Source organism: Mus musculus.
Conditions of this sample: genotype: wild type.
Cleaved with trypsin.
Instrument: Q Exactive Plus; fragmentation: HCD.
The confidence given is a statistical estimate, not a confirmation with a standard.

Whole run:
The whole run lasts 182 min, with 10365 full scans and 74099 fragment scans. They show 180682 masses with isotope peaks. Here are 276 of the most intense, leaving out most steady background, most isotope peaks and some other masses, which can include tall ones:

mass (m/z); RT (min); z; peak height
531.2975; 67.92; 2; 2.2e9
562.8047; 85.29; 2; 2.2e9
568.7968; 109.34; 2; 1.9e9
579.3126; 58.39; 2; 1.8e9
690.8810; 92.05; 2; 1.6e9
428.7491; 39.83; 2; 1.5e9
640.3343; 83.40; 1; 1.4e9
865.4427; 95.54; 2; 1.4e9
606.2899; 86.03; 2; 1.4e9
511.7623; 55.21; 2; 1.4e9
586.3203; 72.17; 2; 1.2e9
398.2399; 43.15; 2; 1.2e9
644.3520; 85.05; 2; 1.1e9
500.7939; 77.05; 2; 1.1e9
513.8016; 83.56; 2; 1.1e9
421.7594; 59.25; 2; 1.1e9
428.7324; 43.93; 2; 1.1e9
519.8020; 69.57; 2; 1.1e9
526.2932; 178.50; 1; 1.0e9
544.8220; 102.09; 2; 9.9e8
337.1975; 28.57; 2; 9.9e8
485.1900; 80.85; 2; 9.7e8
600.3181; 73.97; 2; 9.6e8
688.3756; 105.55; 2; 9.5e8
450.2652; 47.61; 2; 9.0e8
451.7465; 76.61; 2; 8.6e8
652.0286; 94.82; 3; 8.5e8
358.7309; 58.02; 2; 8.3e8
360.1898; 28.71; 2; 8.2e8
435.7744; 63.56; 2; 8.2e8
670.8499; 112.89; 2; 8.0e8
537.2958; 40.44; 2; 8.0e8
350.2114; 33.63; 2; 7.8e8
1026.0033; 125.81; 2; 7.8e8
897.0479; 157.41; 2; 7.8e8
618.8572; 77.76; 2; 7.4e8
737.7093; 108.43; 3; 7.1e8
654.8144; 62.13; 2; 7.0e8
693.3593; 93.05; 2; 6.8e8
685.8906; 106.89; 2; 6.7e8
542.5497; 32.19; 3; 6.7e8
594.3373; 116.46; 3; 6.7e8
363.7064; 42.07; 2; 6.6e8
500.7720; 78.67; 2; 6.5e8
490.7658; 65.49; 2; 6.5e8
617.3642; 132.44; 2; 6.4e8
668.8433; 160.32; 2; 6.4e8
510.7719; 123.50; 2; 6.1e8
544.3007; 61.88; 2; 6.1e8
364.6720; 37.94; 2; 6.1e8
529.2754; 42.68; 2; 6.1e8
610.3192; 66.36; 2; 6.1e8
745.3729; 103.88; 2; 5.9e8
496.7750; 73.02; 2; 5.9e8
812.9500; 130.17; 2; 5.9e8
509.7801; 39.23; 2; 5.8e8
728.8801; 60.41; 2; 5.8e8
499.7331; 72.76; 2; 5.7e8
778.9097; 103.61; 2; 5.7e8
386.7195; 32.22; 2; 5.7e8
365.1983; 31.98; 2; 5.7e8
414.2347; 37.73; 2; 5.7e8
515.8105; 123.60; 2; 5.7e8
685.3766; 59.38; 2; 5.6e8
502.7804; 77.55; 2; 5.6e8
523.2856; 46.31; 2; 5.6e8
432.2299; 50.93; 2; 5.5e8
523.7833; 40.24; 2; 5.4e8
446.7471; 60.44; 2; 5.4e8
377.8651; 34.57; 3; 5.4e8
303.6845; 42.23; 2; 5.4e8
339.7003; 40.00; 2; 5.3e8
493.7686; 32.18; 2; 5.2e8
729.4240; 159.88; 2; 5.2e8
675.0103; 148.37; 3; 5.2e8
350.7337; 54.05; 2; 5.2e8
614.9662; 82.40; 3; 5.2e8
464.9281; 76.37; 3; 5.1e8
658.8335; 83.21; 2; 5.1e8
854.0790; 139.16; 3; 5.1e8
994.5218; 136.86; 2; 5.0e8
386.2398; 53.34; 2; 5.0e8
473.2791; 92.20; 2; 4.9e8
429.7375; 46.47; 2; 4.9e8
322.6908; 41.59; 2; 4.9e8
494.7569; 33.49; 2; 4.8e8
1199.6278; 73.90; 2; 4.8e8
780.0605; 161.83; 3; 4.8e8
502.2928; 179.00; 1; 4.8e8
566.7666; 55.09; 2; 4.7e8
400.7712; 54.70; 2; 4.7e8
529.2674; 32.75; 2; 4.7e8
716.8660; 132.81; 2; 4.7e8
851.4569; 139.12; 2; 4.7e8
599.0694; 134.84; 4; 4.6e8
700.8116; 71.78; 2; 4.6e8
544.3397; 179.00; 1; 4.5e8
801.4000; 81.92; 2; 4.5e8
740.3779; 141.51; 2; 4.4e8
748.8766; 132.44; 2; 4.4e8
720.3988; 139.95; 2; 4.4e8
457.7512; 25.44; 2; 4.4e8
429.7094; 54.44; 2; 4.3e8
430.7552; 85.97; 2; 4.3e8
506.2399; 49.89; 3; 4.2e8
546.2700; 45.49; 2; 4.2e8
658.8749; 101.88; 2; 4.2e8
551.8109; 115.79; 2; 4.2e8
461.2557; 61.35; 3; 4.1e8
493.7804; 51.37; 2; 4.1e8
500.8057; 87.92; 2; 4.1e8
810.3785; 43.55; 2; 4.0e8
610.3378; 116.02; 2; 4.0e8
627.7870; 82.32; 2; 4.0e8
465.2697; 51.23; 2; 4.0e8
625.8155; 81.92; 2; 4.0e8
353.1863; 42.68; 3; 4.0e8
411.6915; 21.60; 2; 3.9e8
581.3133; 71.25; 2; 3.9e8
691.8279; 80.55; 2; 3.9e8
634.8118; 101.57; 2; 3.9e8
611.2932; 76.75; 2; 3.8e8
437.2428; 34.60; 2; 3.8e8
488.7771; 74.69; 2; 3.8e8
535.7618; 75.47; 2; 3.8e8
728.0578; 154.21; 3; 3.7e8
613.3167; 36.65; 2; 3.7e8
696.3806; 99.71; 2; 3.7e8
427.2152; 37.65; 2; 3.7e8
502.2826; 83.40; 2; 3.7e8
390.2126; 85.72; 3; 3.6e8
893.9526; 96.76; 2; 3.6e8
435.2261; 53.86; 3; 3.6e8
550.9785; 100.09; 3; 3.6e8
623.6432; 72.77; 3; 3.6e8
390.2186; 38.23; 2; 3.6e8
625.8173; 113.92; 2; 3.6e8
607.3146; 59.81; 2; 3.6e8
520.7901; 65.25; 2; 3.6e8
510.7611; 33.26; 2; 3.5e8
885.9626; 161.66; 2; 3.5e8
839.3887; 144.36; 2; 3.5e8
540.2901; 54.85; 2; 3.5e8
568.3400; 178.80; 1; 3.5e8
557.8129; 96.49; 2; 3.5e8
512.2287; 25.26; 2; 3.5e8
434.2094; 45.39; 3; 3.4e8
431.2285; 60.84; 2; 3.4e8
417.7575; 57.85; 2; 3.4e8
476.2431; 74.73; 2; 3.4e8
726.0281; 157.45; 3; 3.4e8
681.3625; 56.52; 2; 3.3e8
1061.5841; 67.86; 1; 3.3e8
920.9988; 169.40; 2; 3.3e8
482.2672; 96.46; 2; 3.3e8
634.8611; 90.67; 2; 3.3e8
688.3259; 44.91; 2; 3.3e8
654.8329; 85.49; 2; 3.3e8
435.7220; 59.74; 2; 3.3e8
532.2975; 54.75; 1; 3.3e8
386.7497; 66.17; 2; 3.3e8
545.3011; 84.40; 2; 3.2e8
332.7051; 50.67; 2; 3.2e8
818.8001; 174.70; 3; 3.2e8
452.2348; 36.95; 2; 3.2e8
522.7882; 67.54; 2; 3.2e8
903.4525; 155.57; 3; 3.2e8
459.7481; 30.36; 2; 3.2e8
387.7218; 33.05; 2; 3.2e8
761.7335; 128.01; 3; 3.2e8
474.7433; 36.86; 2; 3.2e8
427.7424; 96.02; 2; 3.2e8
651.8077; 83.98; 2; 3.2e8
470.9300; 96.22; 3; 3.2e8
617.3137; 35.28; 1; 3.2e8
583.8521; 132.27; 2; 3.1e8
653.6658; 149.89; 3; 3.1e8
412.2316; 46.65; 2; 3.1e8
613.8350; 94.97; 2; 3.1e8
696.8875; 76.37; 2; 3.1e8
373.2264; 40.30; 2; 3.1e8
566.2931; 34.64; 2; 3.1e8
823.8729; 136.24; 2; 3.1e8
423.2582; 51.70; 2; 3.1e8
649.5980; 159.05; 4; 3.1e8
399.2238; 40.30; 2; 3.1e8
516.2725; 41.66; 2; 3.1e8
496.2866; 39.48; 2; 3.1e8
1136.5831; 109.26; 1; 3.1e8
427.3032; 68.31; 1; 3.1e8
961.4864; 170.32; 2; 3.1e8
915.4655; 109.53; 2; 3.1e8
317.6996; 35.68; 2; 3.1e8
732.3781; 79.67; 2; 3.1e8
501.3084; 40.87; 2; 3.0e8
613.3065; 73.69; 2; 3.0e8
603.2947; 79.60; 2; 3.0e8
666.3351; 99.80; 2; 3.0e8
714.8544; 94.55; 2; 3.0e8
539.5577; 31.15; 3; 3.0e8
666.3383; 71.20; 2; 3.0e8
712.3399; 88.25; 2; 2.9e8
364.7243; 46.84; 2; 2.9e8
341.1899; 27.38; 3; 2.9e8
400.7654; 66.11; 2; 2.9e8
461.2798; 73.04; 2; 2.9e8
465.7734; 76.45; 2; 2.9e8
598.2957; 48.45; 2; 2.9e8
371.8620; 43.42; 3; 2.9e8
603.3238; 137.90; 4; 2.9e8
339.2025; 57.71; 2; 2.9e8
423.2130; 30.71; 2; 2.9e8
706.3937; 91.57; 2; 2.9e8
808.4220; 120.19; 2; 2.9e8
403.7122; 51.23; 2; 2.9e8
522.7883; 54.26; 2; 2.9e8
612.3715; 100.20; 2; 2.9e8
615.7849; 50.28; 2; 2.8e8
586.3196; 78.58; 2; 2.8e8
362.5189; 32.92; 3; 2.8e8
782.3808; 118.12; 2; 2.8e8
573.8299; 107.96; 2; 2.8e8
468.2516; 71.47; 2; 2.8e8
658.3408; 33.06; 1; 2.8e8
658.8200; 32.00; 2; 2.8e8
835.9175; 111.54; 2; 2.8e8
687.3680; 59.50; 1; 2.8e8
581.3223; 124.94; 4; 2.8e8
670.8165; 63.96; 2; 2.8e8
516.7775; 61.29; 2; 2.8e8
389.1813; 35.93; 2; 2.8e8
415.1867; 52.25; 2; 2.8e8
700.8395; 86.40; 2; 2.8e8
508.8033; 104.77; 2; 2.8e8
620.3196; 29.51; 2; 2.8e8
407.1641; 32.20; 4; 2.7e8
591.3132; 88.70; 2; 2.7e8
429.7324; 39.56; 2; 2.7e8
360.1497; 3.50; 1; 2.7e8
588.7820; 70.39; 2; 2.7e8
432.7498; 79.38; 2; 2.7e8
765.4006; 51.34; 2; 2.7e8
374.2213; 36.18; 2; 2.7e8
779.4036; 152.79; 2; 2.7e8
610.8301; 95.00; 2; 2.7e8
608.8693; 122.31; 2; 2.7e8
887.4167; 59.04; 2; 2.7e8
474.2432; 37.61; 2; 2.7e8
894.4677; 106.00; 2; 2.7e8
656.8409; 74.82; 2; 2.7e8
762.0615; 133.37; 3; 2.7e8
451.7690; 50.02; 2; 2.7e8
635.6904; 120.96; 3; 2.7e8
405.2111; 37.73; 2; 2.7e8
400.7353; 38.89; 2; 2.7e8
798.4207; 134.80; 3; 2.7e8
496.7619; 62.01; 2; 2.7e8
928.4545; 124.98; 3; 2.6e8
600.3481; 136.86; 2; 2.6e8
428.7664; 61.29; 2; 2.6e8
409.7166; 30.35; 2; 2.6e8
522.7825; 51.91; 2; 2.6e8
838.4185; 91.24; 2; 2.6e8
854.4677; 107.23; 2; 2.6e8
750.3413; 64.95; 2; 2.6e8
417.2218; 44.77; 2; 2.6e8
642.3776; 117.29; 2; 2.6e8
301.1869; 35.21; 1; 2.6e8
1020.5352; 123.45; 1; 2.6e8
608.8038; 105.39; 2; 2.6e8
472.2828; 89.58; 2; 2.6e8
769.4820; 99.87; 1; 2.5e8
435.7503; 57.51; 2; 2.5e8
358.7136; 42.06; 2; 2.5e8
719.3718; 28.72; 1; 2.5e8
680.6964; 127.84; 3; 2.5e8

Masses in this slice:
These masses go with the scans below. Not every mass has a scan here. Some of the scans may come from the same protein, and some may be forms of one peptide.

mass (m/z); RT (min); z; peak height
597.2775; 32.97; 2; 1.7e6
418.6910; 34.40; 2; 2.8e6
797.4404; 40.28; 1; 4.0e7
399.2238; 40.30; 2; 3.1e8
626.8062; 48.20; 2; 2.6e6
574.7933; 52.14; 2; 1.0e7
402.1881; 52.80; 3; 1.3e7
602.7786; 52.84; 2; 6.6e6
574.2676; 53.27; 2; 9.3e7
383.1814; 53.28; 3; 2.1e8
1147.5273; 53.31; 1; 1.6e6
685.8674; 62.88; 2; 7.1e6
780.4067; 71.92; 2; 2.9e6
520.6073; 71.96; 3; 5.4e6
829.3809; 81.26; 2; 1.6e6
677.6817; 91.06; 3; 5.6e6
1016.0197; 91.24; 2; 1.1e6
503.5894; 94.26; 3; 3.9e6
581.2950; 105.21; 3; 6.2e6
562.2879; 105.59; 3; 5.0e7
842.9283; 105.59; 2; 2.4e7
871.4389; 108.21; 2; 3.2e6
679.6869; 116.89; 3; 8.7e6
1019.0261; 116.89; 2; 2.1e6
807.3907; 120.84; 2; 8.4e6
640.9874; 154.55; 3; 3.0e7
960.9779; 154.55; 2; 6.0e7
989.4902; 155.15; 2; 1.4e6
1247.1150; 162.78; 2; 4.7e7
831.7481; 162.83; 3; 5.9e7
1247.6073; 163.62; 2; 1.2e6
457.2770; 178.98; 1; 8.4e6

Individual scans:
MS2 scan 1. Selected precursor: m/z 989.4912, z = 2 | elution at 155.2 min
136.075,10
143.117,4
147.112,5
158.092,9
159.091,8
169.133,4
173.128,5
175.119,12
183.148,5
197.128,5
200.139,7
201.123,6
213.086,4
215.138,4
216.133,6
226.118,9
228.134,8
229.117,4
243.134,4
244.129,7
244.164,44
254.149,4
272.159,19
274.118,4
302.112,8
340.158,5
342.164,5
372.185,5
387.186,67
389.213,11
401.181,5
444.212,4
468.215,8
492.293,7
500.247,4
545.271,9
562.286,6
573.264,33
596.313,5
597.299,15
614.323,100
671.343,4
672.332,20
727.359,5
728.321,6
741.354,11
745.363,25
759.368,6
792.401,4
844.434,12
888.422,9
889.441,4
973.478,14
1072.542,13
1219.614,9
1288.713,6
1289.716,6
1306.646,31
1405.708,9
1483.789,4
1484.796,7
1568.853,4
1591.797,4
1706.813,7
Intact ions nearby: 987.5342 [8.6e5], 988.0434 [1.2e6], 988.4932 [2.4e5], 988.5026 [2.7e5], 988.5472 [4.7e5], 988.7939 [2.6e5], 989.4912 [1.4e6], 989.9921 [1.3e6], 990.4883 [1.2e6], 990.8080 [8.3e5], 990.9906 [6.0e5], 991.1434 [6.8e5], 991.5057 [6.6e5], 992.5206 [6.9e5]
First choice: [+57.0215]-TIDWVSFVEVMPQNQK (fair)
Annotated peaks:
ion	m/z
y1+	147.11
immonium W	159.09
internal-ID-CO	201.12
internal-PQ	226.12
internal-ID	229.12
a2+	244.16
b2-H2O+	254.15
b2+	272.16
internal-DW-CO	274.12
internal-DW	302.11
internal-PQN	340.16
y3-NH3+	372.19
b3+	387.19
y3+	389.21
internal-DWV	401.18
internal-PQNQ	468.22
y4-NH3+	500.25
a4+	545.27
b4+	573.26
y5-NH3+	597.30
y5+	614.32
b5+	672.33
b6-H2O+	741.35
y6+	745.36
b6+	759.37
y7+	844.43
b7-H2O+	888.42
y8+	973.48
y9+	1072.54
y10+	1219.61
y11+	1306.65
y12+	1405.71
y13+	1591.80
y14+	1706.81

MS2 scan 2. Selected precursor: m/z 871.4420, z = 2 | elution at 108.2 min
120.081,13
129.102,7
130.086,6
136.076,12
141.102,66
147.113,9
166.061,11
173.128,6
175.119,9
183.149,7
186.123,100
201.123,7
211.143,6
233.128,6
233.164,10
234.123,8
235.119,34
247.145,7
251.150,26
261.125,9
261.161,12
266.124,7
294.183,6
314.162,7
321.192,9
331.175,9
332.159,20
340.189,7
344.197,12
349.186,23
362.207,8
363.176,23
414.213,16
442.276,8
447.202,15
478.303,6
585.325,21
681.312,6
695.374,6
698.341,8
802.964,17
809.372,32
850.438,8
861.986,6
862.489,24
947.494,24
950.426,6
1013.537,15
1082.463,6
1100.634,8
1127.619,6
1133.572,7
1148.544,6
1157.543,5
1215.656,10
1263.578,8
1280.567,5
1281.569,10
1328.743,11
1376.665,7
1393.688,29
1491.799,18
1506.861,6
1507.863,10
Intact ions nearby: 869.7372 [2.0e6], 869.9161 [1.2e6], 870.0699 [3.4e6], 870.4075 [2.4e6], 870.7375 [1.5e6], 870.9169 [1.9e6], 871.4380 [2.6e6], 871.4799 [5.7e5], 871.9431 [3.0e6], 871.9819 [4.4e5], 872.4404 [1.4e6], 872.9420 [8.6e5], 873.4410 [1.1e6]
First choice: [+57.0215]-KYPYWPHQPIENL (tentative) / K[+57.0215]YPYWPHQPIENL (speculative)
The fragments leave the site open.
Annotated peaks, taking the likeliest candidate:
ion	m/z
immonium Y	136.08
b1+	186.12
a2+	321.19
b2-H2O+	331.18
b2-NH3+	332.16
b2+	349.19
internal-PHQ	363.18
internal-PYW	447.20
y5+	585.33
internal-PYWPH	681.31
y6-H2O+	695.37
internal-PYWPHQ	809.37
y7+	850.44
y8+	947.49
y9+	1133.57
b8+	1157.54
y11-NH3+	1376.67
y11+	1393.69

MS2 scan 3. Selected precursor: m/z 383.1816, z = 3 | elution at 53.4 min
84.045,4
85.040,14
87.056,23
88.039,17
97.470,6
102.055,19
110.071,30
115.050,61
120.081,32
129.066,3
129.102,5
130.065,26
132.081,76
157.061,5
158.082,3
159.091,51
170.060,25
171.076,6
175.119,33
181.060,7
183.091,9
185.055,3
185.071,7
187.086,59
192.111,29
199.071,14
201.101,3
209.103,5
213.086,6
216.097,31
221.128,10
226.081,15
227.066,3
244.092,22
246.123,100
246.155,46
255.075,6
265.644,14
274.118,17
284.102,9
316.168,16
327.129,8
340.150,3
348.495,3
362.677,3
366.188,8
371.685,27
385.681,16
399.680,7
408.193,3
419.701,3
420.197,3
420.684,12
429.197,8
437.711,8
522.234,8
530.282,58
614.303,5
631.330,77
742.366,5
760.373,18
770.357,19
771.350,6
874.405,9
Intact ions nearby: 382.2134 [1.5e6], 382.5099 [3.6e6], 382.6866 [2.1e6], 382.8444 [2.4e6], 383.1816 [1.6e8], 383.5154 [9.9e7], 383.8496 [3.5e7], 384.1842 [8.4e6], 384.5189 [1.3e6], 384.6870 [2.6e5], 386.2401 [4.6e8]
First choice: SWNETFHAR (firm)
Annotated peaks:
ion	m/z
immonium E-H2O	84.05
immonium N	87.06
immonium E	102.06
immonium H	110.07
immonium F	120.08
immonium W	159.09
y1+	175.12
y3++	192.11
internal-HA	209.10
internal-NE-CO	216.10
internal-NE-H2O	226.08
internal-NE	244.09
a2+	246.12
y2+	246.16
y4++	265.64
b2+	274.12
y5++	316.17
y3-NH3+	366.19
y6-H2O++	371.69
y7-NH3++	429.20
y7++	437.71
y8-NH3++	522.23
y4+	530.28
y5-NH3+	614.30
y5+	631.33
y6-H2O+	742.37
y6+	760.37

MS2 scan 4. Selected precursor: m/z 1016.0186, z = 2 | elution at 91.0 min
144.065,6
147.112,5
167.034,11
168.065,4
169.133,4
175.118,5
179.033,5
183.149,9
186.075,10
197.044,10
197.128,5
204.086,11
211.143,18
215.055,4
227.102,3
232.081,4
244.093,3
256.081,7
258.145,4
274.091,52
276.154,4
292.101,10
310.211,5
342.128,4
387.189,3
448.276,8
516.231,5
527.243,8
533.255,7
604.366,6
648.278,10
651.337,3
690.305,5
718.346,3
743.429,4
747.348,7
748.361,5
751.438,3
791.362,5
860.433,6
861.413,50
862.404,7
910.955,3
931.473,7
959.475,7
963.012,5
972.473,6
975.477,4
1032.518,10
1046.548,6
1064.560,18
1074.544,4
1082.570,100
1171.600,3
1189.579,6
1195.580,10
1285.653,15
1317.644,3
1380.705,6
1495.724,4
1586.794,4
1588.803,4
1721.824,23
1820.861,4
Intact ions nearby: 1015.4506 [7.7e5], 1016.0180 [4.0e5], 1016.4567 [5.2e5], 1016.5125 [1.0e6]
First choice: IPVPEDK[+57.0215]YTALVDQEEK (good)
Annotated peaks:
ion	m/z
y1+	147.11
internal-PV-CO	169.13
a2+	183.15
internal-PV	197.13
b2+	211.14
internal-PE	227.10
internal-DQ	244.09
y2-H2O+	258.15
y2+	276.15
b3+	310.21
internal-PED	342.13
y3-H2O+	387.19
y4-NH3+	516.23
internal-PEDK[+57.0215]	527.24
y4+	533.26
y5+	648.28
b6+	651.34
internal-PEDK[+57.0215]Y	690.31
y6+	747.35
y12++	748.36
y7+	860.43
y14++	861.41
y15++	910.96
y8+	931.47
y16++	959.48
y9+	1032.52
b10+	1171.60
y10+	1195.58
y11+	1380.71
y12+	1495.72
y14+	1721.82

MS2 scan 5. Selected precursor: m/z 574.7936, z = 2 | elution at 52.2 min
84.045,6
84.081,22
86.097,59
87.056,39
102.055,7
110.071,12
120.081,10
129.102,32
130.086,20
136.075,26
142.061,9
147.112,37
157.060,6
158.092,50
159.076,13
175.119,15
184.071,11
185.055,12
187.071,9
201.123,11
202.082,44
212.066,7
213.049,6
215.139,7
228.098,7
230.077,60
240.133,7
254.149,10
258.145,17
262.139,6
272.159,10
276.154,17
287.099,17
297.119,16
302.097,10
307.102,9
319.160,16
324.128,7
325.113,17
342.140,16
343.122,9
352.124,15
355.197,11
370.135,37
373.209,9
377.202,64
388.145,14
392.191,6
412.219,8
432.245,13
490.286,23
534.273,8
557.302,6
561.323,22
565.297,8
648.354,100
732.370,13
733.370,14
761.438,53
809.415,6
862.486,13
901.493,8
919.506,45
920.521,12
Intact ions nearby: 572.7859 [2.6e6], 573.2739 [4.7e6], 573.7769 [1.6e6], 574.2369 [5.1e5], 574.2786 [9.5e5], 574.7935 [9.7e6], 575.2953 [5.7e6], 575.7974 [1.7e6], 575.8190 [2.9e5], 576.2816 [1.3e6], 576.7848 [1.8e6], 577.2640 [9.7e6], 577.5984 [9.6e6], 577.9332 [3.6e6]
First choice: [+57.0215]-GDGTISAITEK (fair)
Annotated peaks:
ion	m/z
immonium E-H2O	84.05
immonium K-NH3	84.08
immonium L/I	86.10
a1+	87.06
immonium E	102.06
y1-H2O+	129.10
y1-NH3+	130.09
y1+	147.11
internal-GT	159.08
internal-IS	201.12
a2+	202.08
b2-H2O+	212.07
internal-TI	215.14
b2+	230.08
y2-H2O+	258.15
y5-H2O++	272.16
y2+	276.15
b3+	287.10
b4-H2O+	370.14
internal-TISA	373.21
y3+	377.20
b4+	388.15
y4+	490.29
y5+	561.32
y6+	648.35
y7+	761.44
y8+	862.49
y9-H2O+	901.49
y9+	919.51

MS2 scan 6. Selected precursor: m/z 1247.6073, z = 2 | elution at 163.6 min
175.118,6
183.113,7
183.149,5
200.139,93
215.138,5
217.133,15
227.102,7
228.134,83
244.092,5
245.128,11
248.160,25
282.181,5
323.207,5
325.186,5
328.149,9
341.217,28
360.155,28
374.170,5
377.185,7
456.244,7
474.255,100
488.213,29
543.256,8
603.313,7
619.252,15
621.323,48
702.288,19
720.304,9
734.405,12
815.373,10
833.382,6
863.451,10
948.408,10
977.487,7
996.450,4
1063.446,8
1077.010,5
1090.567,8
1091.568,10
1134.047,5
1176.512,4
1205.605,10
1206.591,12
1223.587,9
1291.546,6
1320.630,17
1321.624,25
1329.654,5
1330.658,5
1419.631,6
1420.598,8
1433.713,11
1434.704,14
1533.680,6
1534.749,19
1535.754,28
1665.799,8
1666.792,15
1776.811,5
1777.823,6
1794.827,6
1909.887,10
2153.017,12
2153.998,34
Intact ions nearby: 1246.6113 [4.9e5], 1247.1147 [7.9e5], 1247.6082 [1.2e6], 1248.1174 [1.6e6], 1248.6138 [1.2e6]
First choice: NIIPFDQMTIDDLN[+0.9840]EIFPETK (tentative) / NIIPFDQ[+0.9840]MTIDDLNEIFPETK (tentative)
The fragments leave the site open.
Annotated peaks, taking the likeliest candidate:
ion	m/z
a2+	200.14
internal-TI	215.14
internal-PF-CO	217.13
internal-PE	227.10
b2+	228.13
internal-DQ	244.09
internal-PF	245.13
y2+	248.16
b3-H2O+	323.21
internal-PET	328.15
b3+	341.22
internal-PFD	360.16
internal-FPE	374.17
y4-H2O+	456.24
y4+	474.26
internal-PFDQ	488.21
y5-H2O+	603.31
internal-PFDQM	619.25
y5+	621.32
internal-PFDQMT	720.30
y6+	734.41
y7+	863.45
y9+	1091.57
y19++	1134.05
y10+	1206.59
y11+	1321.62
y12+	1434.70
y13+	1535.75
y14+	1666.79
y15-H2O+	1776.81
y15-NH3+	1777.82
y15+	1794.83
y16+	1909.89
y18+	2154.00

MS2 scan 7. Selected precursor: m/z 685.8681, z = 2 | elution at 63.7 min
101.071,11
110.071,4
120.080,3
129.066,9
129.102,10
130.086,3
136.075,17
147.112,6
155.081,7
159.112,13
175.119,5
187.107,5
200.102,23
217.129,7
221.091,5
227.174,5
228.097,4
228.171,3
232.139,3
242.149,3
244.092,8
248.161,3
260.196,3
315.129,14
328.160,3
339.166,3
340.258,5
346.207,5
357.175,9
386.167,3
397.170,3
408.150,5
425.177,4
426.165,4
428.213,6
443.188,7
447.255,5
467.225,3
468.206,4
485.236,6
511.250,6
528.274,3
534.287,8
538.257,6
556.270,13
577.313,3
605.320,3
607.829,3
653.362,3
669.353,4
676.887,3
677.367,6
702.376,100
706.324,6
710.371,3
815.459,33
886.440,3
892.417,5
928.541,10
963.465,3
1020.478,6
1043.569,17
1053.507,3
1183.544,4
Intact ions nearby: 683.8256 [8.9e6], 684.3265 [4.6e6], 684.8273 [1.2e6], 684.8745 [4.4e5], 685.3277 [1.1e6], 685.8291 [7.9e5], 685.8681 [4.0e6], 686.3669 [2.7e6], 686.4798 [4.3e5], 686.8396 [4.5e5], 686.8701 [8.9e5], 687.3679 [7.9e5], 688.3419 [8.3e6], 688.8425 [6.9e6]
First choice: unidentified

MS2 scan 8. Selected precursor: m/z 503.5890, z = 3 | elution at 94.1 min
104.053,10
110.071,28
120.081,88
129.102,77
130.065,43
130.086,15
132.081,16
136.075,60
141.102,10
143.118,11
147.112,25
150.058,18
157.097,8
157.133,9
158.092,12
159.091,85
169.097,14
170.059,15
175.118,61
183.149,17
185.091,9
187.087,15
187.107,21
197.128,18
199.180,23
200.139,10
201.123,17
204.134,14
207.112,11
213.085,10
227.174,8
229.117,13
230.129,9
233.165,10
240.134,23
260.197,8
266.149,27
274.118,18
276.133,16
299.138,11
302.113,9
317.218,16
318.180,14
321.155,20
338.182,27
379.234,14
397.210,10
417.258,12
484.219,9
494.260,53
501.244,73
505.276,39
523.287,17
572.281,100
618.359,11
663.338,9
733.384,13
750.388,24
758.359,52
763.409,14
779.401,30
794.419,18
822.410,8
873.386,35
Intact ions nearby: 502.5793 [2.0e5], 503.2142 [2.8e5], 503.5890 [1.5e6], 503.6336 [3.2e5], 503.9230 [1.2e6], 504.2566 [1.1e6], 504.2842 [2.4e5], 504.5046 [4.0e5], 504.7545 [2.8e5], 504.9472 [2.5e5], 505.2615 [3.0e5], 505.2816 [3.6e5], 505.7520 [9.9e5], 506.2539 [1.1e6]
First choice: EKPPAIDWAYYR (firm)
Annotated peaks:
ion	m/z
immonium Y	136.08
y1-NH3+	158.09
immonium W	159.09
b3-H2O++	169.10
y1+	175.12
internal-ID-CO	201.12
internal-ID	229.12
b2-H2O+	240.13
internal-PPA	266.15
internal-DW-CO	274.12
internal-DW	302.11
y2-NH3+	321.16
y2+	338.18
internal-PPAI	379.23
internal-PAID	397.21
y3-NH3+	484.22
internal-PPAID	494.26
y3+	501.24
b5-H2O+	505.28
b5+	523.29
y4+	572.28
b6-H2O+	618.36
b7-H2O+	733.38
y5+	758.36
y6+	873.39

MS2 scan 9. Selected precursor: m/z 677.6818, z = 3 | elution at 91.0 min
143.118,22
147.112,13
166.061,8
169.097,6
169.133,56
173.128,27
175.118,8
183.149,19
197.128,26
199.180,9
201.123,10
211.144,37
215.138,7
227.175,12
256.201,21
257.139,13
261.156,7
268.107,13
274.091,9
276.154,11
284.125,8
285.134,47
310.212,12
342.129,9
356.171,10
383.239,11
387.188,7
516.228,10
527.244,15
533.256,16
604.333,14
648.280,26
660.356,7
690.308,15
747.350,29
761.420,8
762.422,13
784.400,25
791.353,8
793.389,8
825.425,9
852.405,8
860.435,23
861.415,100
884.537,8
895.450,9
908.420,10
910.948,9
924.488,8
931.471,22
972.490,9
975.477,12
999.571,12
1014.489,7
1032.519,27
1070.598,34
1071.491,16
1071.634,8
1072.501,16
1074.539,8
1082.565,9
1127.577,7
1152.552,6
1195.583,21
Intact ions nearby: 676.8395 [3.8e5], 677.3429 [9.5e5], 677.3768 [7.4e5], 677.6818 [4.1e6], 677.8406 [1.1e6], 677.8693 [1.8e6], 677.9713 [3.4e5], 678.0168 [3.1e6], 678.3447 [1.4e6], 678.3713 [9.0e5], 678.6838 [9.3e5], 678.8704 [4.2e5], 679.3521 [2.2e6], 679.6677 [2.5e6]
The same neutral mass as scan 4, in a different charge state and at about the same time. The peaks in common include that scan's y5+, y6+, y7+, y8+, y9+, y10+, y14++ and y15++.
First choice: IPVPEDK[+57.0215]YTALVDQEEK (tentative) / IPVPE[+57.0215]DKYTALVDQEEK (speculative) / IPVPED[+57.0215]KYTALVDQEEK (speculative)
The fragments leave the site open.
Annotated peaks, taking the likeliest candidate:
ion	m/z
y1+	147.11
a2+	183.15
b2+	211.14
y2+	276.15
b3+	310.21
internal-PED	342.13
y3-H2O+	387.19
y4-NH3+	516.23
internal-PEDK[+57.0215]	527.24
y4+	533.26
y5+	648.28
internal-PEDK[+57.0215]Y	690.31
y6+	747.35
internal-PEDK[+57.0215]YT	791.35
y14-H2O++	852.41
y7+	860.44
y14++	861.42
y15++	910.95
y8+	931.47
y9+	1032.52
y10+	1195.58

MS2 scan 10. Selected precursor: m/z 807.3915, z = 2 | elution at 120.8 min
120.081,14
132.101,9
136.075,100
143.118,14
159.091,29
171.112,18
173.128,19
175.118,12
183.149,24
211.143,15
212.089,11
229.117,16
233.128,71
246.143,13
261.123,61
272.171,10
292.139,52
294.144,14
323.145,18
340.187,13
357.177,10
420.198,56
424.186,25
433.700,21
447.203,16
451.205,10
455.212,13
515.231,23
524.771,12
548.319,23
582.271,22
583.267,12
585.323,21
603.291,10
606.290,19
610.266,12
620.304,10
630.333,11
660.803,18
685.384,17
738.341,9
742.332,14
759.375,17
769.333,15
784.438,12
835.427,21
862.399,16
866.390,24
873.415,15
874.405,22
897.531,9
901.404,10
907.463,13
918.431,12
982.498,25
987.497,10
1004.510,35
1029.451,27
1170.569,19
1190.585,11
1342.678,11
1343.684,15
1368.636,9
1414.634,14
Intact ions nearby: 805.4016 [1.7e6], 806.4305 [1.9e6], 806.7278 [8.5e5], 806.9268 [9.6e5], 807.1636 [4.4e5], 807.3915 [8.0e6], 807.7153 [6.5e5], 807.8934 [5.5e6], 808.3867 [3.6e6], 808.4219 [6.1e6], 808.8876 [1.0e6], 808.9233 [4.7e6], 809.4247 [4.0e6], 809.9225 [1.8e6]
First choice: YPYWPH[+57.0215]QPIENL (good)
Annotated peaks:
ion	m/z
y1+	132.10
immonium Y	136.08
immonium W	159.09
internal-PI-CO	183.15
internal-PI	211.14
y2-NH3+	229.12
a2+	233.13
y2+	246.14
b2+	261.12
internal-PH[+57.0215]	292.14
internal-H[+57.0215]Q	323.15
internal-PIE	340.19
y3-H2O+	357.18
internal-PH[+57.0215]Q	420.20
b3+	424.19
internal-PYW	447.20
b6++	451.21
b7++	515.23
a4+	582.27
y5+	585.32
b4+	610.27
b9++	620.30
internal-PH[+57.0215]QPI	630.33
internal-PH[+57.0215]QPIE	759.38
internal-PYWPH[+57.0215]Q	866.39
b6+	901.40
y7+	907.46
y8-NH3+	987.50
y8+	1004.51
b7+	1029.45
y9+	1190.59
b10+	1368.64

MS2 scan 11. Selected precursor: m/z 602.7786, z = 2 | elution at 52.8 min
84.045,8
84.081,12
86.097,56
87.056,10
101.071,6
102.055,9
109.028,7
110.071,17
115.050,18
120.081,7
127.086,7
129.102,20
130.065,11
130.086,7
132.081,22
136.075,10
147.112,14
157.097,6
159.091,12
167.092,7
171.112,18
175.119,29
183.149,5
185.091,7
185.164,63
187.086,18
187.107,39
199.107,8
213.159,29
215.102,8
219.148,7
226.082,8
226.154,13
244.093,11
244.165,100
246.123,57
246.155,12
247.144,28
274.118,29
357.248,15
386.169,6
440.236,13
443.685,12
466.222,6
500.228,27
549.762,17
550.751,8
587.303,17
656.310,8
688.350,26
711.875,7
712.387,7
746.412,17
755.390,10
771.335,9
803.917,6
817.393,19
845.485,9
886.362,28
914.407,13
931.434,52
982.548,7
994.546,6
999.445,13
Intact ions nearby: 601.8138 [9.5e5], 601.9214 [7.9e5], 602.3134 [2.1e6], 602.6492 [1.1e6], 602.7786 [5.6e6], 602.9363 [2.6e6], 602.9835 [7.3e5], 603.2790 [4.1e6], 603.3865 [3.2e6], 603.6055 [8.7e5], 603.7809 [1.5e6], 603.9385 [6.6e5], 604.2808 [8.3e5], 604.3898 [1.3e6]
Against scan 3, the neutral mass is about 57.02 Da heavier. Recurring here: scan 3's b2+, y1+ and y2+. Shifted by that mass, divided by the ion's charge: scan 3's y4+ to 587.30, y5+ to 688.35, y6+ to 817.39, y7++ to 466.22.
First choice: SWNETFH[+57.0215]AR (good)
Annotated peaks:
ion	m/z
immonium E-H2O	84.05
immonium N	87.06
immonium E	102.06
immonium H	110.07
immonium F	120.08
immonium W	159.09
y1+	175.12
a2+	246.12
y2+	246.16
b2+	274.12
y3+	440.24
y7++	466.22
y8-NH3++	550.75
y4+	587.30
y5+	688.35
y6+	817.39
y7-NH3+	914.41
y7+	931.43

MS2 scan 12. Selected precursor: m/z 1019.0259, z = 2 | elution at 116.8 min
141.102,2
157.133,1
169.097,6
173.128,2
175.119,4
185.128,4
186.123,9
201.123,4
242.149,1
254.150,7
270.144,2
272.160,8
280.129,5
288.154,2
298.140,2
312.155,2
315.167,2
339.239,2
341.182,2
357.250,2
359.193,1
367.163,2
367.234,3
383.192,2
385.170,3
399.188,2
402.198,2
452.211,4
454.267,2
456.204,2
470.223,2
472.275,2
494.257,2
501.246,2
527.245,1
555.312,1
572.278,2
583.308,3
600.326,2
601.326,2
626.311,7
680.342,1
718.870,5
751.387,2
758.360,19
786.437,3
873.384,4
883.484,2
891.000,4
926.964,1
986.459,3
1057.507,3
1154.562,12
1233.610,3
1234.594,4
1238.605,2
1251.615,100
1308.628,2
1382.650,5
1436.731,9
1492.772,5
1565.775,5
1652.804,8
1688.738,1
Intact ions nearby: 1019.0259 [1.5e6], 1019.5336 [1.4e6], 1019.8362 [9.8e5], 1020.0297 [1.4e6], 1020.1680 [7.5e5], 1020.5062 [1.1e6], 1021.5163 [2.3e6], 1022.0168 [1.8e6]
Compared with scan 8, the neutral mass is about 528.29 Da heavier. Shared peaks include that scan's y1+, y3+, y4+, y5+ and y6+.
First choice: LASLSEK[+57.0215]PPAIDWAYYR (good)
Annotated peaks:
ion	m/z
internal-PA-CO	141.10
a2+	157.13
internal-PA	169.10
internal-SL-CO	173.13
y1+	175.12
b2+	185.13
internal-SL	201.12
b3-H2O+	254.15
internal-SLS-H2O	270.14
b3+	272.16
internal-SLS	288.15
internal-EK[+57.0215]	315.17
internal-ASLS	359.19
b4-H2O+	367.23
internal-SEK[+57.0215]	402.20
b5-H2O+	454.27
b5+	472.28
internal-PPAID	494.26
y3+	501.25
y4+	572.28
b6-H2O+	583.31
y10++	626.31
internal-PPAIDW	680.34
y11++	718.87
y5+	758.36
b7+	786.44
y6+	873.38
b8+	883.48
y15++	926.96
y8+	1057.51
y9+	1154.56
y10-H2O+	1233.61
y10-NH3+	1234.59
y10+	1251.62
y11+	1436.73
y12+	1565.78
y13+	1652.80

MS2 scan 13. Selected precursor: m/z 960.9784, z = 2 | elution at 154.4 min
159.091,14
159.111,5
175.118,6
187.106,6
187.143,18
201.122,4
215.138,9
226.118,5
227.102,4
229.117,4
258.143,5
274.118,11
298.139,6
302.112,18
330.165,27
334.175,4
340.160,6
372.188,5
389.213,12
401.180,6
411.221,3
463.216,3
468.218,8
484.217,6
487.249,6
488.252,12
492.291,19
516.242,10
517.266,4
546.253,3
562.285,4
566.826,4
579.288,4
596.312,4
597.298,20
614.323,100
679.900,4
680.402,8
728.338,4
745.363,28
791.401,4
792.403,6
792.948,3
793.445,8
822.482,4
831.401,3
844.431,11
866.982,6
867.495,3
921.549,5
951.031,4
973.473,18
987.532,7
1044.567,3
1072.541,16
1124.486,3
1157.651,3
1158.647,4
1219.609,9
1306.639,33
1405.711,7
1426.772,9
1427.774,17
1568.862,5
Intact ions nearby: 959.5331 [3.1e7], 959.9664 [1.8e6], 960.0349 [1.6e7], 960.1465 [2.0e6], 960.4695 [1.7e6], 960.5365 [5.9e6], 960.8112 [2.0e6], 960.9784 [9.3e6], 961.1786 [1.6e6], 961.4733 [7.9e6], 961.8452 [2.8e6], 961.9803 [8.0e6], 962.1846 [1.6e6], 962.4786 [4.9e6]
First choice: TIDWVSFVEVMPQNQK (firm)
Annotated peaks:
ion	m/z
immonium W	159.09
internal-VS-CO	159.11
internal-VS	187.11
a2+	187.14
internal-ID-CO	201.12
b2+	215.14
internal-PQ	226.12
internal-ID	229.12
y2-NH3+	258.14
internal-DW-CO	274.12
internal-DW	302.11
b3+	330.17
internal-VSF	334.18
internal-PQN	340.16
y3-NH3+	372.19
y3+	389.21
internal-DWV	401.18
internal-SFVE	463.22
internal-PQNQ	468.22
a4+	488.25
b4+	516.24
y4+	517.27
b5-H2O+	597.30
y5+	614.32
y6-NH3+	728.34
y6+	745.36
b7-H2O+	831.40
y7+	844.43
y8+	973.47
y9+	1072.54
y10+	1219.61
y11+	1306.64
y12+	1405.71

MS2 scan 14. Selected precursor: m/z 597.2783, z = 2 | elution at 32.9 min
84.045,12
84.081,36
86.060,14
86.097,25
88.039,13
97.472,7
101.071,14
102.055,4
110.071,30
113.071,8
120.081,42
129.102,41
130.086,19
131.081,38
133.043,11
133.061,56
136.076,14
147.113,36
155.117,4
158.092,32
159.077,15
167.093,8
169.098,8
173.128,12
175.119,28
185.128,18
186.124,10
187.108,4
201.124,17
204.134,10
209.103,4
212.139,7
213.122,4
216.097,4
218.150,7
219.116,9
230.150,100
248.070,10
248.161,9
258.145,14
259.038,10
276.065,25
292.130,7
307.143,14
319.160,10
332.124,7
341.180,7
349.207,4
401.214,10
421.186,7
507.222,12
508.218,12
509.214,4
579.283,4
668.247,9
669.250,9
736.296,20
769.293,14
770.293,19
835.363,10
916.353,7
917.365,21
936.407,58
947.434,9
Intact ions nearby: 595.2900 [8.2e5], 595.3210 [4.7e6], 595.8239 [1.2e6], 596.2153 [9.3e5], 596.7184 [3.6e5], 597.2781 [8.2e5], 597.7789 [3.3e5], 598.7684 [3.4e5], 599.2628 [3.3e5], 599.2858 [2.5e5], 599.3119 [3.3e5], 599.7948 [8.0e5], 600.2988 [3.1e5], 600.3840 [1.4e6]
First choice: [+57.0215]-TVTVNDC[+57.0215]EAK (good)
Annotated peaks:
ion	m/z
immonium E-H2O	84.05
immonium K-NH3	84.08
immonium D	88.04
immonium E	102.06
y1-H2O+	129.10
y1-NH3+	130.09
a1+	131.08
immonium C(cam)	133.04
y1+	147.11
b1+	159.08
y2-NH3+	201.12
y2+	218.15
a2+	230.15
b2+	258.15
b3-H2O+	341.18
y4+	507.22
y6+	736.30
y7+	835.36
y8+	936.41

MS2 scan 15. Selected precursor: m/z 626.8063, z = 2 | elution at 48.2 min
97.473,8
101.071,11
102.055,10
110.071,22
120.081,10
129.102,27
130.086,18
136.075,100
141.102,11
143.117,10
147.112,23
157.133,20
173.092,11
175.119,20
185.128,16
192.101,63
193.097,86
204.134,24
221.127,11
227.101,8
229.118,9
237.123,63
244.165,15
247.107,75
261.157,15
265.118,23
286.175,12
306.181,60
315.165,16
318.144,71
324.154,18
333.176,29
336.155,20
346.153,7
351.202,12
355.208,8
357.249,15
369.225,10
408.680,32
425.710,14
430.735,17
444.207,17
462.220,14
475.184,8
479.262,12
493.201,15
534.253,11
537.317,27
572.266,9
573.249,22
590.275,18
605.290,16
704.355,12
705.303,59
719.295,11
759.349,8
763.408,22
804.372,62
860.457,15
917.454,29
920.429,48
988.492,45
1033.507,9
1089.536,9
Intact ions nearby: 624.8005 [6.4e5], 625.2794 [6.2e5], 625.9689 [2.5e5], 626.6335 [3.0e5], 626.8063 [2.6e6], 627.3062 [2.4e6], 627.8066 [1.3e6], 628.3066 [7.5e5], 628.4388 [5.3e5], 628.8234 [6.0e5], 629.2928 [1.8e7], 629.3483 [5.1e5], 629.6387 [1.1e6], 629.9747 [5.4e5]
First choice: YTALVDQEE[+57.0215]K (fair)
Annotated peaks:
ion	m/z
immonium Q	101.07
immonium E	102.06
y1-H2O+	129.10
y1-NH3+	130.09
immonium Y	136.08
y1+	147.11
internal-AL-CO	157.13
internal-TA	173.09
internal-AL	185.13
a2+	237.12
b2-H2O+	247.11
b2+	265.12
internal-TAL	286.18
y2-H2O+	315.17
b3-H2O+	318.14
y2+	333.18
b3+	336.16
y3-H2O+	444.21
y3+	462.22
y4-H2O+	572.27
y4-NH3+	573.25
y4+	590.28
y5+	705.30
y6+	804.37
y7+	917.45
b8+	920.43
y8+	988.49
y9+	1089.54

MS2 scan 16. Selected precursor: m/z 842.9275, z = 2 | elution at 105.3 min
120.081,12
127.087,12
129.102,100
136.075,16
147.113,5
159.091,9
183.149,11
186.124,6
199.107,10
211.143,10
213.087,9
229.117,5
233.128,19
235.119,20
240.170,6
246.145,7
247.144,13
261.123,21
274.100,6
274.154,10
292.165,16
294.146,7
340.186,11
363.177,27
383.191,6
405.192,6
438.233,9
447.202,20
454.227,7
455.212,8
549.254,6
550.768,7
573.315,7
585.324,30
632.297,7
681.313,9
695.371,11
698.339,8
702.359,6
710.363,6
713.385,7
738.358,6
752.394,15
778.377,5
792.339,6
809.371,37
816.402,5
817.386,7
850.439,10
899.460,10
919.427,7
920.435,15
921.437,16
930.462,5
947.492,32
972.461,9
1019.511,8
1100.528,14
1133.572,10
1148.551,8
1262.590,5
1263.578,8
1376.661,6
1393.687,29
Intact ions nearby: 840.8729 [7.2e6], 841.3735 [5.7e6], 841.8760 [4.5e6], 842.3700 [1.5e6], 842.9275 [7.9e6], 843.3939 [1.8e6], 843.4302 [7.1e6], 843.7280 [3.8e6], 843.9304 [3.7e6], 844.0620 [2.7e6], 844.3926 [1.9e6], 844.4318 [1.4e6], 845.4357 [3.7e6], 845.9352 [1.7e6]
Relative to scan 10, this peptide measures about 71.07 Da heavier. Shared peaks include that scan's y2+ and y5+. Shifted by that mass, divided by the ion's charge: that scan's b6+ to 972.46 (b7+ here), b7+ to 1100.53 (b8+ here), b7++ to 550.77 (b8++ here).
First choice: KYPYWPHQPIENL (firm)
Annotated peaks:
ion	m/z
immonium Y	136.08
immonium W	159.09
y2-NH3+	229.12
y2+	246.15
b2-H2O+	274.15
b2+	292.17
internal-PIE	340.19
internal-PHQ	363.18
internal-PYW	447.20
internal-PIEN	454.23
internal-WPHQ	549.25
b8++	550.77
internal-PHQPI	573.32
y5+	585.32
internal-PYWPH	681.31
y6-H2O+	695.37
internal-PHQPIE	702.36
a5+	710.36
y6+	713.39
b5+	738.36
internal-PYWPHQ	809.37
y7+	850.44
y8-NH3+	930.46
y8+	947.49
b7+	972.46
b8+	1100.53
y9+	1133.57
y11-NH3+	1376.66
y11+	1393.69

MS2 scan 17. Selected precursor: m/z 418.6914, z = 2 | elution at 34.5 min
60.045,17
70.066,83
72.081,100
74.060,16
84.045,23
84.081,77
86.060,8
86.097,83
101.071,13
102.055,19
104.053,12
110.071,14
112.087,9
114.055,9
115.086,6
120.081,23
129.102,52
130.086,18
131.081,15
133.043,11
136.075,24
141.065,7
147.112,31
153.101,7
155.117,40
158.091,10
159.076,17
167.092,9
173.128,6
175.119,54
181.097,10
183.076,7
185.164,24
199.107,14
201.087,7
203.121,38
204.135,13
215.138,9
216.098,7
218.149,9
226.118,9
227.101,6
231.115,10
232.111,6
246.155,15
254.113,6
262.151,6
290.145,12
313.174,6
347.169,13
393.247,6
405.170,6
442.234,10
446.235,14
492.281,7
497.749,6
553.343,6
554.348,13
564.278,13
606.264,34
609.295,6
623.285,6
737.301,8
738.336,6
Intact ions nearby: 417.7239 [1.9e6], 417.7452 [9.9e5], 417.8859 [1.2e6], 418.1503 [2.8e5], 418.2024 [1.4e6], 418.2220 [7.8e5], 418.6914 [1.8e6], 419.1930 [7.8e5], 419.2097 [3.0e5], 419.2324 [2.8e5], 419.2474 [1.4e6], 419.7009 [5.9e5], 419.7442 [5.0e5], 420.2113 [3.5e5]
First choice: VMC[+57.0215]VGDR (firm)
Annotated peaks:
ion	m/z
immonium V	72.08
immonium M	104.05
immonium R-NH3	112.09
immonium C(cam)	133.04
y1-NH3+	158.09
y1+	175.12
a2+	203.12
b2+	231.12
y2+	290.15
y3+	347.17
y4+	446.24
y5+	606.26
y6+	737.30

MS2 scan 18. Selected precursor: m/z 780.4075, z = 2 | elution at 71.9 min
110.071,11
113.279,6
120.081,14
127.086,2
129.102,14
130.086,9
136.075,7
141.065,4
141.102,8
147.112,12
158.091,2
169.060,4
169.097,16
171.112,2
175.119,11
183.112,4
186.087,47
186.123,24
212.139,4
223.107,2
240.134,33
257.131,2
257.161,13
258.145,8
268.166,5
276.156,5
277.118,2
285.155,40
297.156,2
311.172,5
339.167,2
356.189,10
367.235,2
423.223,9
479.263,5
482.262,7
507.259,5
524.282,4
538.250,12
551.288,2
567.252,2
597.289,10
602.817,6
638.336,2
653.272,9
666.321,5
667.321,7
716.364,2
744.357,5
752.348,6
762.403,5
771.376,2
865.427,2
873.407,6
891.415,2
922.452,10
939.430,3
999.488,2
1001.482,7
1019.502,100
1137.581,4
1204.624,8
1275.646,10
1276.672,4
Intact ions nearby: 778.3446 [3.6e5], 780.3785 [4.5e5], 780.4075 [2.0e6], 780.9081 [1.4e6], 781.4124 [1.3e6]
First choice: ANVAK[+57.0215]PGLVDDFEK (good)
Annotated peaks:
ion	m/z
immonium F	120.08
y1-H2O+	129.10
y1-NH3+	130.09
y1+	147.11
a2+	158.09
b2-NH3+	169.06
internal-VA	171.11
b2+	186.09
a3+	257.16
y2-H2O+	258.15
internal-PGL	268.17
y2+	276.16
internal-FE	277.12
b3+	285.16
b4-NH3+	339.17
b4+	356.19
internal-PGLV	367.24
y3+	423.22
internal-PGLVD	482.26
b5-NH3+	524.28
y4+	538.25
internal-PGLVDD	597.29
y10++	602.82
y11++	638.34
y5+	653.27
y6+	752.35
y7+	865.43
y8+	922.45
y9-H2O+	1001.48
y9+	1019.50
b11+	1137.58
y10+	1204.62
y11+	1275.65

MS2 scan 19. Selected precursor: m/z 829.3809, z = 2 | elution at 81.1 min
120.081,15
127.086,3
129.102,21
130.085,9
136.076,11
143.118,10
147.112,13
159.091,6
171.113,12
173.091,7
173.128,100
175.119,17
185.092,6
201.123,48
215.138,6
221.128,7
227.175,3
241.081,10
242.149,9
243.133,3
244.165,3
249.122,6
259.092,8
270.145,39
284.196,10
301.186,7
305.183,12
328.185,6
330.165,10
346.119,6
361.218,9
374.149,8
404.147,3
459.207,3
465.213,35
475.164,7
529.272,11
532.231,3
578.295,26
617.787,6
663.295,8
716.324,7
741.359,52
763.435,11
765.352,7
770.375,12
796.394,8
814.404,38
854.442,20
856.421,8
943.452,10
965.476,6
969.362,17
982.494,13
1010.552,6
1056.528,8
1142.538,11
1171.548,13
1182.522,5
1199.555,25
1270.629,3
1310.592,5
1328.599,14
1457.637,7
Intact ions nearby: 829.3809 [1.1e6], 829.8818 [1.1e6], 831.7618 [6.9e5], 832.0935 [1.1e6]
First choice: SLEEGC[+57.0215]QIYLC[+57.0215]GTK (firm)
Annotated peaks:
ion	m/z
y1-H2O+	129.10
y1-NH3+	130.09
immonium Y	136.08
y1+	147.11
a2+	173.13
b2+	201.12
internal-LE-CO	215.14
internal-EE-H2O	241.08
internal-QI	242.15
internal-LE	243.13
internal-EE	259.09
y3+	305.18
b3+	330.17
internal-GC[+57.0215]Q	346.12
b4+	459.21
y4+	465.21
y5+	578.30
y6+	741.36
y7+	854.44
y8-NH3+	965.48
y8+	982.49
y9+	1142.54
y10-NH3+	1182.52
y10+	1199.56
y11-H2O+	1310.59
y11+	1328.60
y12+	1457.64

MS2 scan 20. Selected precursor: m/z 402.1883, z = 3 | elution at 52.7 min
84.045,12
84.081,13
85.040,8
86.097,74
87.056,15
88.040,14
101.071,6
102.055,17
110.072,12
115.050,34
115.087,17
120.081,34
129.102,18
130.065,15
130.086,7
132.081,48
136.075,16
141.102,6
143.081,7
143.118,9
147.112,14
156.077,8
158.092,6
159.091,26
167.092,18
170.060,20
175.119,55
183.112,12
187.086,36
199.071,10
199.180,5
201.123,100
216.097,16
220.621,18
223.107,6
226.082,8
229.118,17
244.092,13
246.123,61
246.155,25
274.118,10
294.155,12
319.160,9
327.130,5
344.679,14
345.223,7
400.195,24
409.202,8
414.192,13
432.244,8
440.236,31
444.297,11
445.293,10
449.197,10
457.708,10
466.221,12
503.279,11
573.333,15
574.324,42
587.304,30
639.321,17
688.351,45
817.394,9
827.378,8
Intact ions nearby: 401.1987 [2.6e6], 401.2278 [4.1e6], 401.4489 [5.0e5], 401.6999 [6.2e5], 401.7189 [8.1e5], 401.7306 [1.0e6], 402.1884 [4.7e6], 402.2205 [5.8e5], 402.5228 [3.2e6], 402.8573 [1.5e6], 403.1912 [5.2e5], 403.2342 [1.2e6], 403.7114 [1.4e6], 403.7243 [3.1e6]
Same neutral mass as scan 11, in a different charge state and at about the same time. Recurring here: scan 11's b2+, y1+, y2+, y3+, y4+, y5+, y6+ and y7++.
First choice: SWNETFH[+57.0215]AR (good)
Annotated peaks:
ion	m/z
immonium E-H2O	84.05
immonium N	87.06
immonium E	102.06
immonium H	110.07
immonium F	120.08
y1-NH3+	158.09
immonium W	159.09
y1+	175.12
y3++	220.62
a2+	246.12
y2+	246.16
b2+	274.12
y4++	294.16
y5++	344.68
y6-H2O++	400.20
y6++	409.20
y3+	440.24
y7-NH3++	457.71
y7++	466.22
y4+	587.30
y5+	688.35
y6+	817.39

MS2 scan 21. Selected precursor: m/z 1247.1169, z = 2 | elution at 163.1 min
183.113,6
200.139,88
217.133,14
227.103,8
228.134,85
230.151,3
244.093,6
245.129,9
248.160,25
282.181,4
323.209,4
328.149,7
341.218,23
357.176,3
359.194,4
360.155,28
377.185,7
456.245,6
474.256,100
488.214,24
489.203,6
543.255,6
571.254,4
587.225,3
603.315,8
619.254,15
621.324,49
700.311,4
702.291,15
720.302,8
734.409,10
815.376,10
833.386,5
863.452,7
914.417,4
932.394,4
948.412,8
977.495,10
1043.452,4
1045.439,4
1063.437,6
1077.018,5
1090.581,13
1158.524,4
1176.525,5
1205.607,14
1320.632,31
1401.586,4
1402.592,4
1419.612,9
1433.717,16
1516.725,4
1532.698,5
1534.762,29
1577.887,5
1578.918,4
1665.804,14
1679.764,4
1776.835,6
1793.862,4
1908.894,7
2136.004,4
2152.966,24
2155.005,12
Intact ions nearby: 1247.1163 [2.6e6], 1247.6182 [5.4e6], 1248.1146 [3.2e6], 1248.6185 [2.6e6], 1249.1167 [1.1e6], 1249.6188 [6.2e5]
First choice: NIIPFDQMTIDDLNEIFPETK (firm)
Annotated peaks:
ion	m/z
a2+	200.14
internal-PF-CO	217.13
internal-PE	227.10
b2+	228.13
y2-H2O+	230.15
internal-DQ	244.09
internal-PF	245.13
y2+	248.16
b3-H2O+	323.21
internal-PET	328.15
b3+	341.22
internal-LNE	357.18
y3-H2O+	359.19
internal-PFD	360.16
y4-H2O+	456.25
y4+	474.26
internal-PFDQ	488.21
internal-PFDQM	619.25
y5+	621.32
internal-PFDQMT	720.30
y6+	734.41
y7+	863.45
y8+	977.50
y18++	1077.02
y9+	1090.58
y10+	1205.61
y11+	1320.63
y12+	1433.72
b13+	1516.73
y13+	1534.76
y14+	1665.80
y15-NH3+	1776.84
y15+	1793.86
y16+	1908.89

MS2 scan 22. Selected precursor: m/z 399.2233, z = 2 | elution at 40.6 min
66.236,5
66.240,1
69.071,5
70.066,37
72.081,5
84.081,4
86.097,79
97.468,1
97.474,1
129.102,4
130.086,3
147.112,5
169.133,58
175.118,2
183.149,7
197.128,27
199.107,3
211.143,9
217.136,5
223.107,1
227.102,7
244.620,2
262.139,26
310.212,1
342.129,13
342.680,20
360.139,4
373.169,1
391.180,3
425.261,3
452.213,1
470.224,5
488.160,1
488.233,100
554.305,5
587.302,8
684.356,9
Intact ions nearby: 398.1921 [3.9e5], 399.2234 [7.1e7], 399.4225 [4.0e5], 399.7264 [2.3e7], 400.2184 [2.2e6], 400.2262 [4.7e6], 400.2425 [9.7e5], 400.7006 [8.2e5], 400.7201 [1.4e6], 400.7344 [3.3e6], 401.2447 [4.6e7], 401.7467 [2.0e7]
Relative to scan 4, this peptide measures about 1233.59 Da lighter. The peaks in common include scan 4's b2+, b3+ and y1+. Shifted by that mass, divided by the ion's charge: that scan's y12+ to 262.14 (y2+ here), y14+ to 488.23 (y4+ here), y14++ to 244.62 (y4++ here), y16++ to 342.68 (y6++ here).
First choice: IPVPEDK (firm)
Annotated peaks:
ion	m/z
immonium P	70.07
immonium V	72.08
immonium K-NH3	84.08
immonium L/I	86.10
y1-H2O+	129.10
y1-NH3+	130.09
y1+	147.11
internal-PV-CO	169.13
a2+	183.15
internal-PV	197.13
internal-PE-CO	199.11
b2+	211.14
internal-PE	227.10
y4++	244.62
y2+	262.14
b3+	310.21
internal-PED	342.13
y6++	342.68
y3-H2O+	373.17
y3+	391.18
y4-H2O+	470.22
y4+	488.23
y5+	587.30
y6+	684.36

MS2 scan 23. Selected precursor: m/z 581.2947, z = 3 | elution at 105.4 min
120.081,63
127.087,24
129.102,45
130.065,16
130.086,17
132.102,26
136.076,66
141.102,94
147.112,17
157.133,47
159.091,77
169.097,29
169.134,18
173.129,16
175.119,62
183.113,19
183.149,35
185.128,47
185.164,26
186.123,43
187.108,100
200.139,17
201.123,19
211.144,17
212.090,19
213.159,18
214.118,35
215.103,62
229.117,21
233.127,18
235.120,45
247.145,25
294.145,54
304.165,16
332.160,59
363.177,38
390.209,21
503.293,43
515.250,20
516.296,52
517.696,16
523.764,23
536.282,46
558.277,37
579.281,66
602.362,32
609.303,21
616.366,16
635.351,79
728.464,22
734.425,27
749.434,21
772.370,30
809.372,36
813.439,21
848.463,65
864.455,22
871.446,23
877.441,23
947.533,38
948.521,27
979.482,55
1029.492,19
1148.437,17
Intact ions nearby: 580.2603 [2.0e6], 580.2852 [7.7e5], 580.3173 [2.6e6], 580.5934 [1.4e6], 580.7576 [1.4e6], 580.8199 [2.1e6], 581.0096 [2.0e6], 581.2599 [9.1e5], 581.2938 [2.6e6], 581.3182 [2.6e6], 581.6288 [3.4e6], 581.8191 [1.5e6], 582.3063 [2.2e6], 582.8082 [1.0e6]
First choice: [+57.0215]-KYPYWPHQPIENL (speculative) / K[+57.0215]YPYWPHQPIENL (speculative)
The fragments leave the site open.
Annotated peaks, taking the likeliest candidate:
ion	m/z
y1+	132.10
immonium Y	136.08
immonium W	159.09
b1+	186.12
y2-NH3+	229.12
b2-NH3+	332.16
b7++	515.25
b8++	579.28
b4+	609.30
b7+	1029.49

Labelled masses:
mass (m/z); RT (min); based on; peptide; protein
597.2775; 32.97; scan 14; [+57.0215]-TVTVNDC[+57.0215]EAK; Slc6a11
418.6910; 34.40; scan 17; VMC[+57.0215]VGDR; Rab24
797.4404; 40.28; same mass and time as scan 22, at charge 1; IPVPEDK; Atp5pd
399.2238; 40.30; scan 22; IPVPEDK; Atp5pd
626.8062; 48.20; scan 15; YTALVDQEE[+57.0215]K (uncertain); Atp5pd, if the peptide is right
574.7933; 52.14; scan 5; [+57.0215]-GDGTISAITEK (uncertain); Slc6a11, if the peptide is right
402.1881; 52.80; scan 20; SWNETFH[+57.0215]AR; Atp5pd
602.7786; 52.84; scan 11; SWNETFH[+57.0215]AR; Atp5pd
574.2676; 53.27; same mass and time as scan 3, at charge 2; SWNETFHAR; Atp5pd
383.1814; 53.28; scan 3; SWNETFHAR; Atp5pd
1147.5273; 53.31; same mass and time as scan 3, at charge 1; SWNETFHAR; Atp5pd
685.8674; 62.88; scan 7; no label; -
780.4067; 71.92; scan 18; ANVAK[+57.0215]PGLVDDFEK; Atp5pd
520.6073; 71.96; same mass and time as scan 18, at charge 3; ANVAK[+57.0215]PGLVDDFEK; Atp5pd
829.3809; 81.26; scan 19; SLEEGC[+57.0215]QIYLC[+57.0215]GTK; Rab24
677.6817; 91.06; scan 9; IPVPEDK[+57.0215]YTALVDQEEK (uncertain); Atp5pd, if the peptide is right
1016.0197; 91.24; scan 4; IPVPEDK[+57.0215]YTALVDQEEK; Atp5pd
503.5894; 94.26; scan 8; EKPPAIDWAYYR; Atp5pd
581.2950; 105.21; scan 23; [+57.0215]-KYPYWPHQPIENL (only a guess); Atp5pd, if the peptide is right
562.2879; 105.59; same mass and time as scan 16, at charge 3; KYPYWPHQPIENL; Atp5pd
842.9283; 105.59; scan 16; KYPYWPHQPIENL; Atp5pd
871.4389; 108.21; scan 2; [+57.0215]-KYPYWPHQPIENL (site uncertain); Atp5pd
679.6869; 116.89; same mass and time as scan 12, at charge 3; LASLSEK[+57.0215]PPAIDWAYYR; Atp5pd
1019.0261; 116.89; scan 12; LASLSEK[+57.0215]PPAIDWAYYR; Atp5pd
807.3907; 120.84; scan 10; YPYWPH[+57.0215]QPIENL; Atp5pd
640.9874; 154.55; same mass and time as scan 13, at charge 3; TIDWVSFVEVMPQNQK; Atp5pd
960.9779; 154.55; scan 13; TIDWVSFVEVMPQNQK; Atp5pd
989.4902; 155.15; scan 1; [+57.0215]-TIDWVSFVEVMPQNQK (uncertain); Atp5pd, if the peptide is right
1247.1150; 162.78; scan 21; NIIPFDQMTIDDLNEIFPETK; Atp5pd
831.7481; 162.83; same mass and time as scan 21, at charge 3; NIIPFDQMTIDDLNEIFPETK; Atp5pd
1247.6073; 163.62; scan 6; NIIPFDQMTIDDLN[+0.9840]EIFPETK (only a guess); Atp5pd, if the peptide is right
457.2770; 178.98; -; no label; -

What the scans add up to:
- Scans 2, 3, 4, 8, 10, 11, 12, 13, 16, 18, 20, 21 and 22: 10 peptides of ATP synthase peripheral stalk subunit d, mitochondrial (Atp5pd, Q9DCX2). These scans cover residues 10-25, 33-72, 79-95, 124-144 and 149-161 of its 161 residues. Scans 1, 6, 9, 15 and 23 may belong here too.
- Scans 17 and 19: 2 peptides of Ras-related protein Rab-24 (Rab24, P35290). These scans cover residues 49-55 and 108-121 of its 203 residues.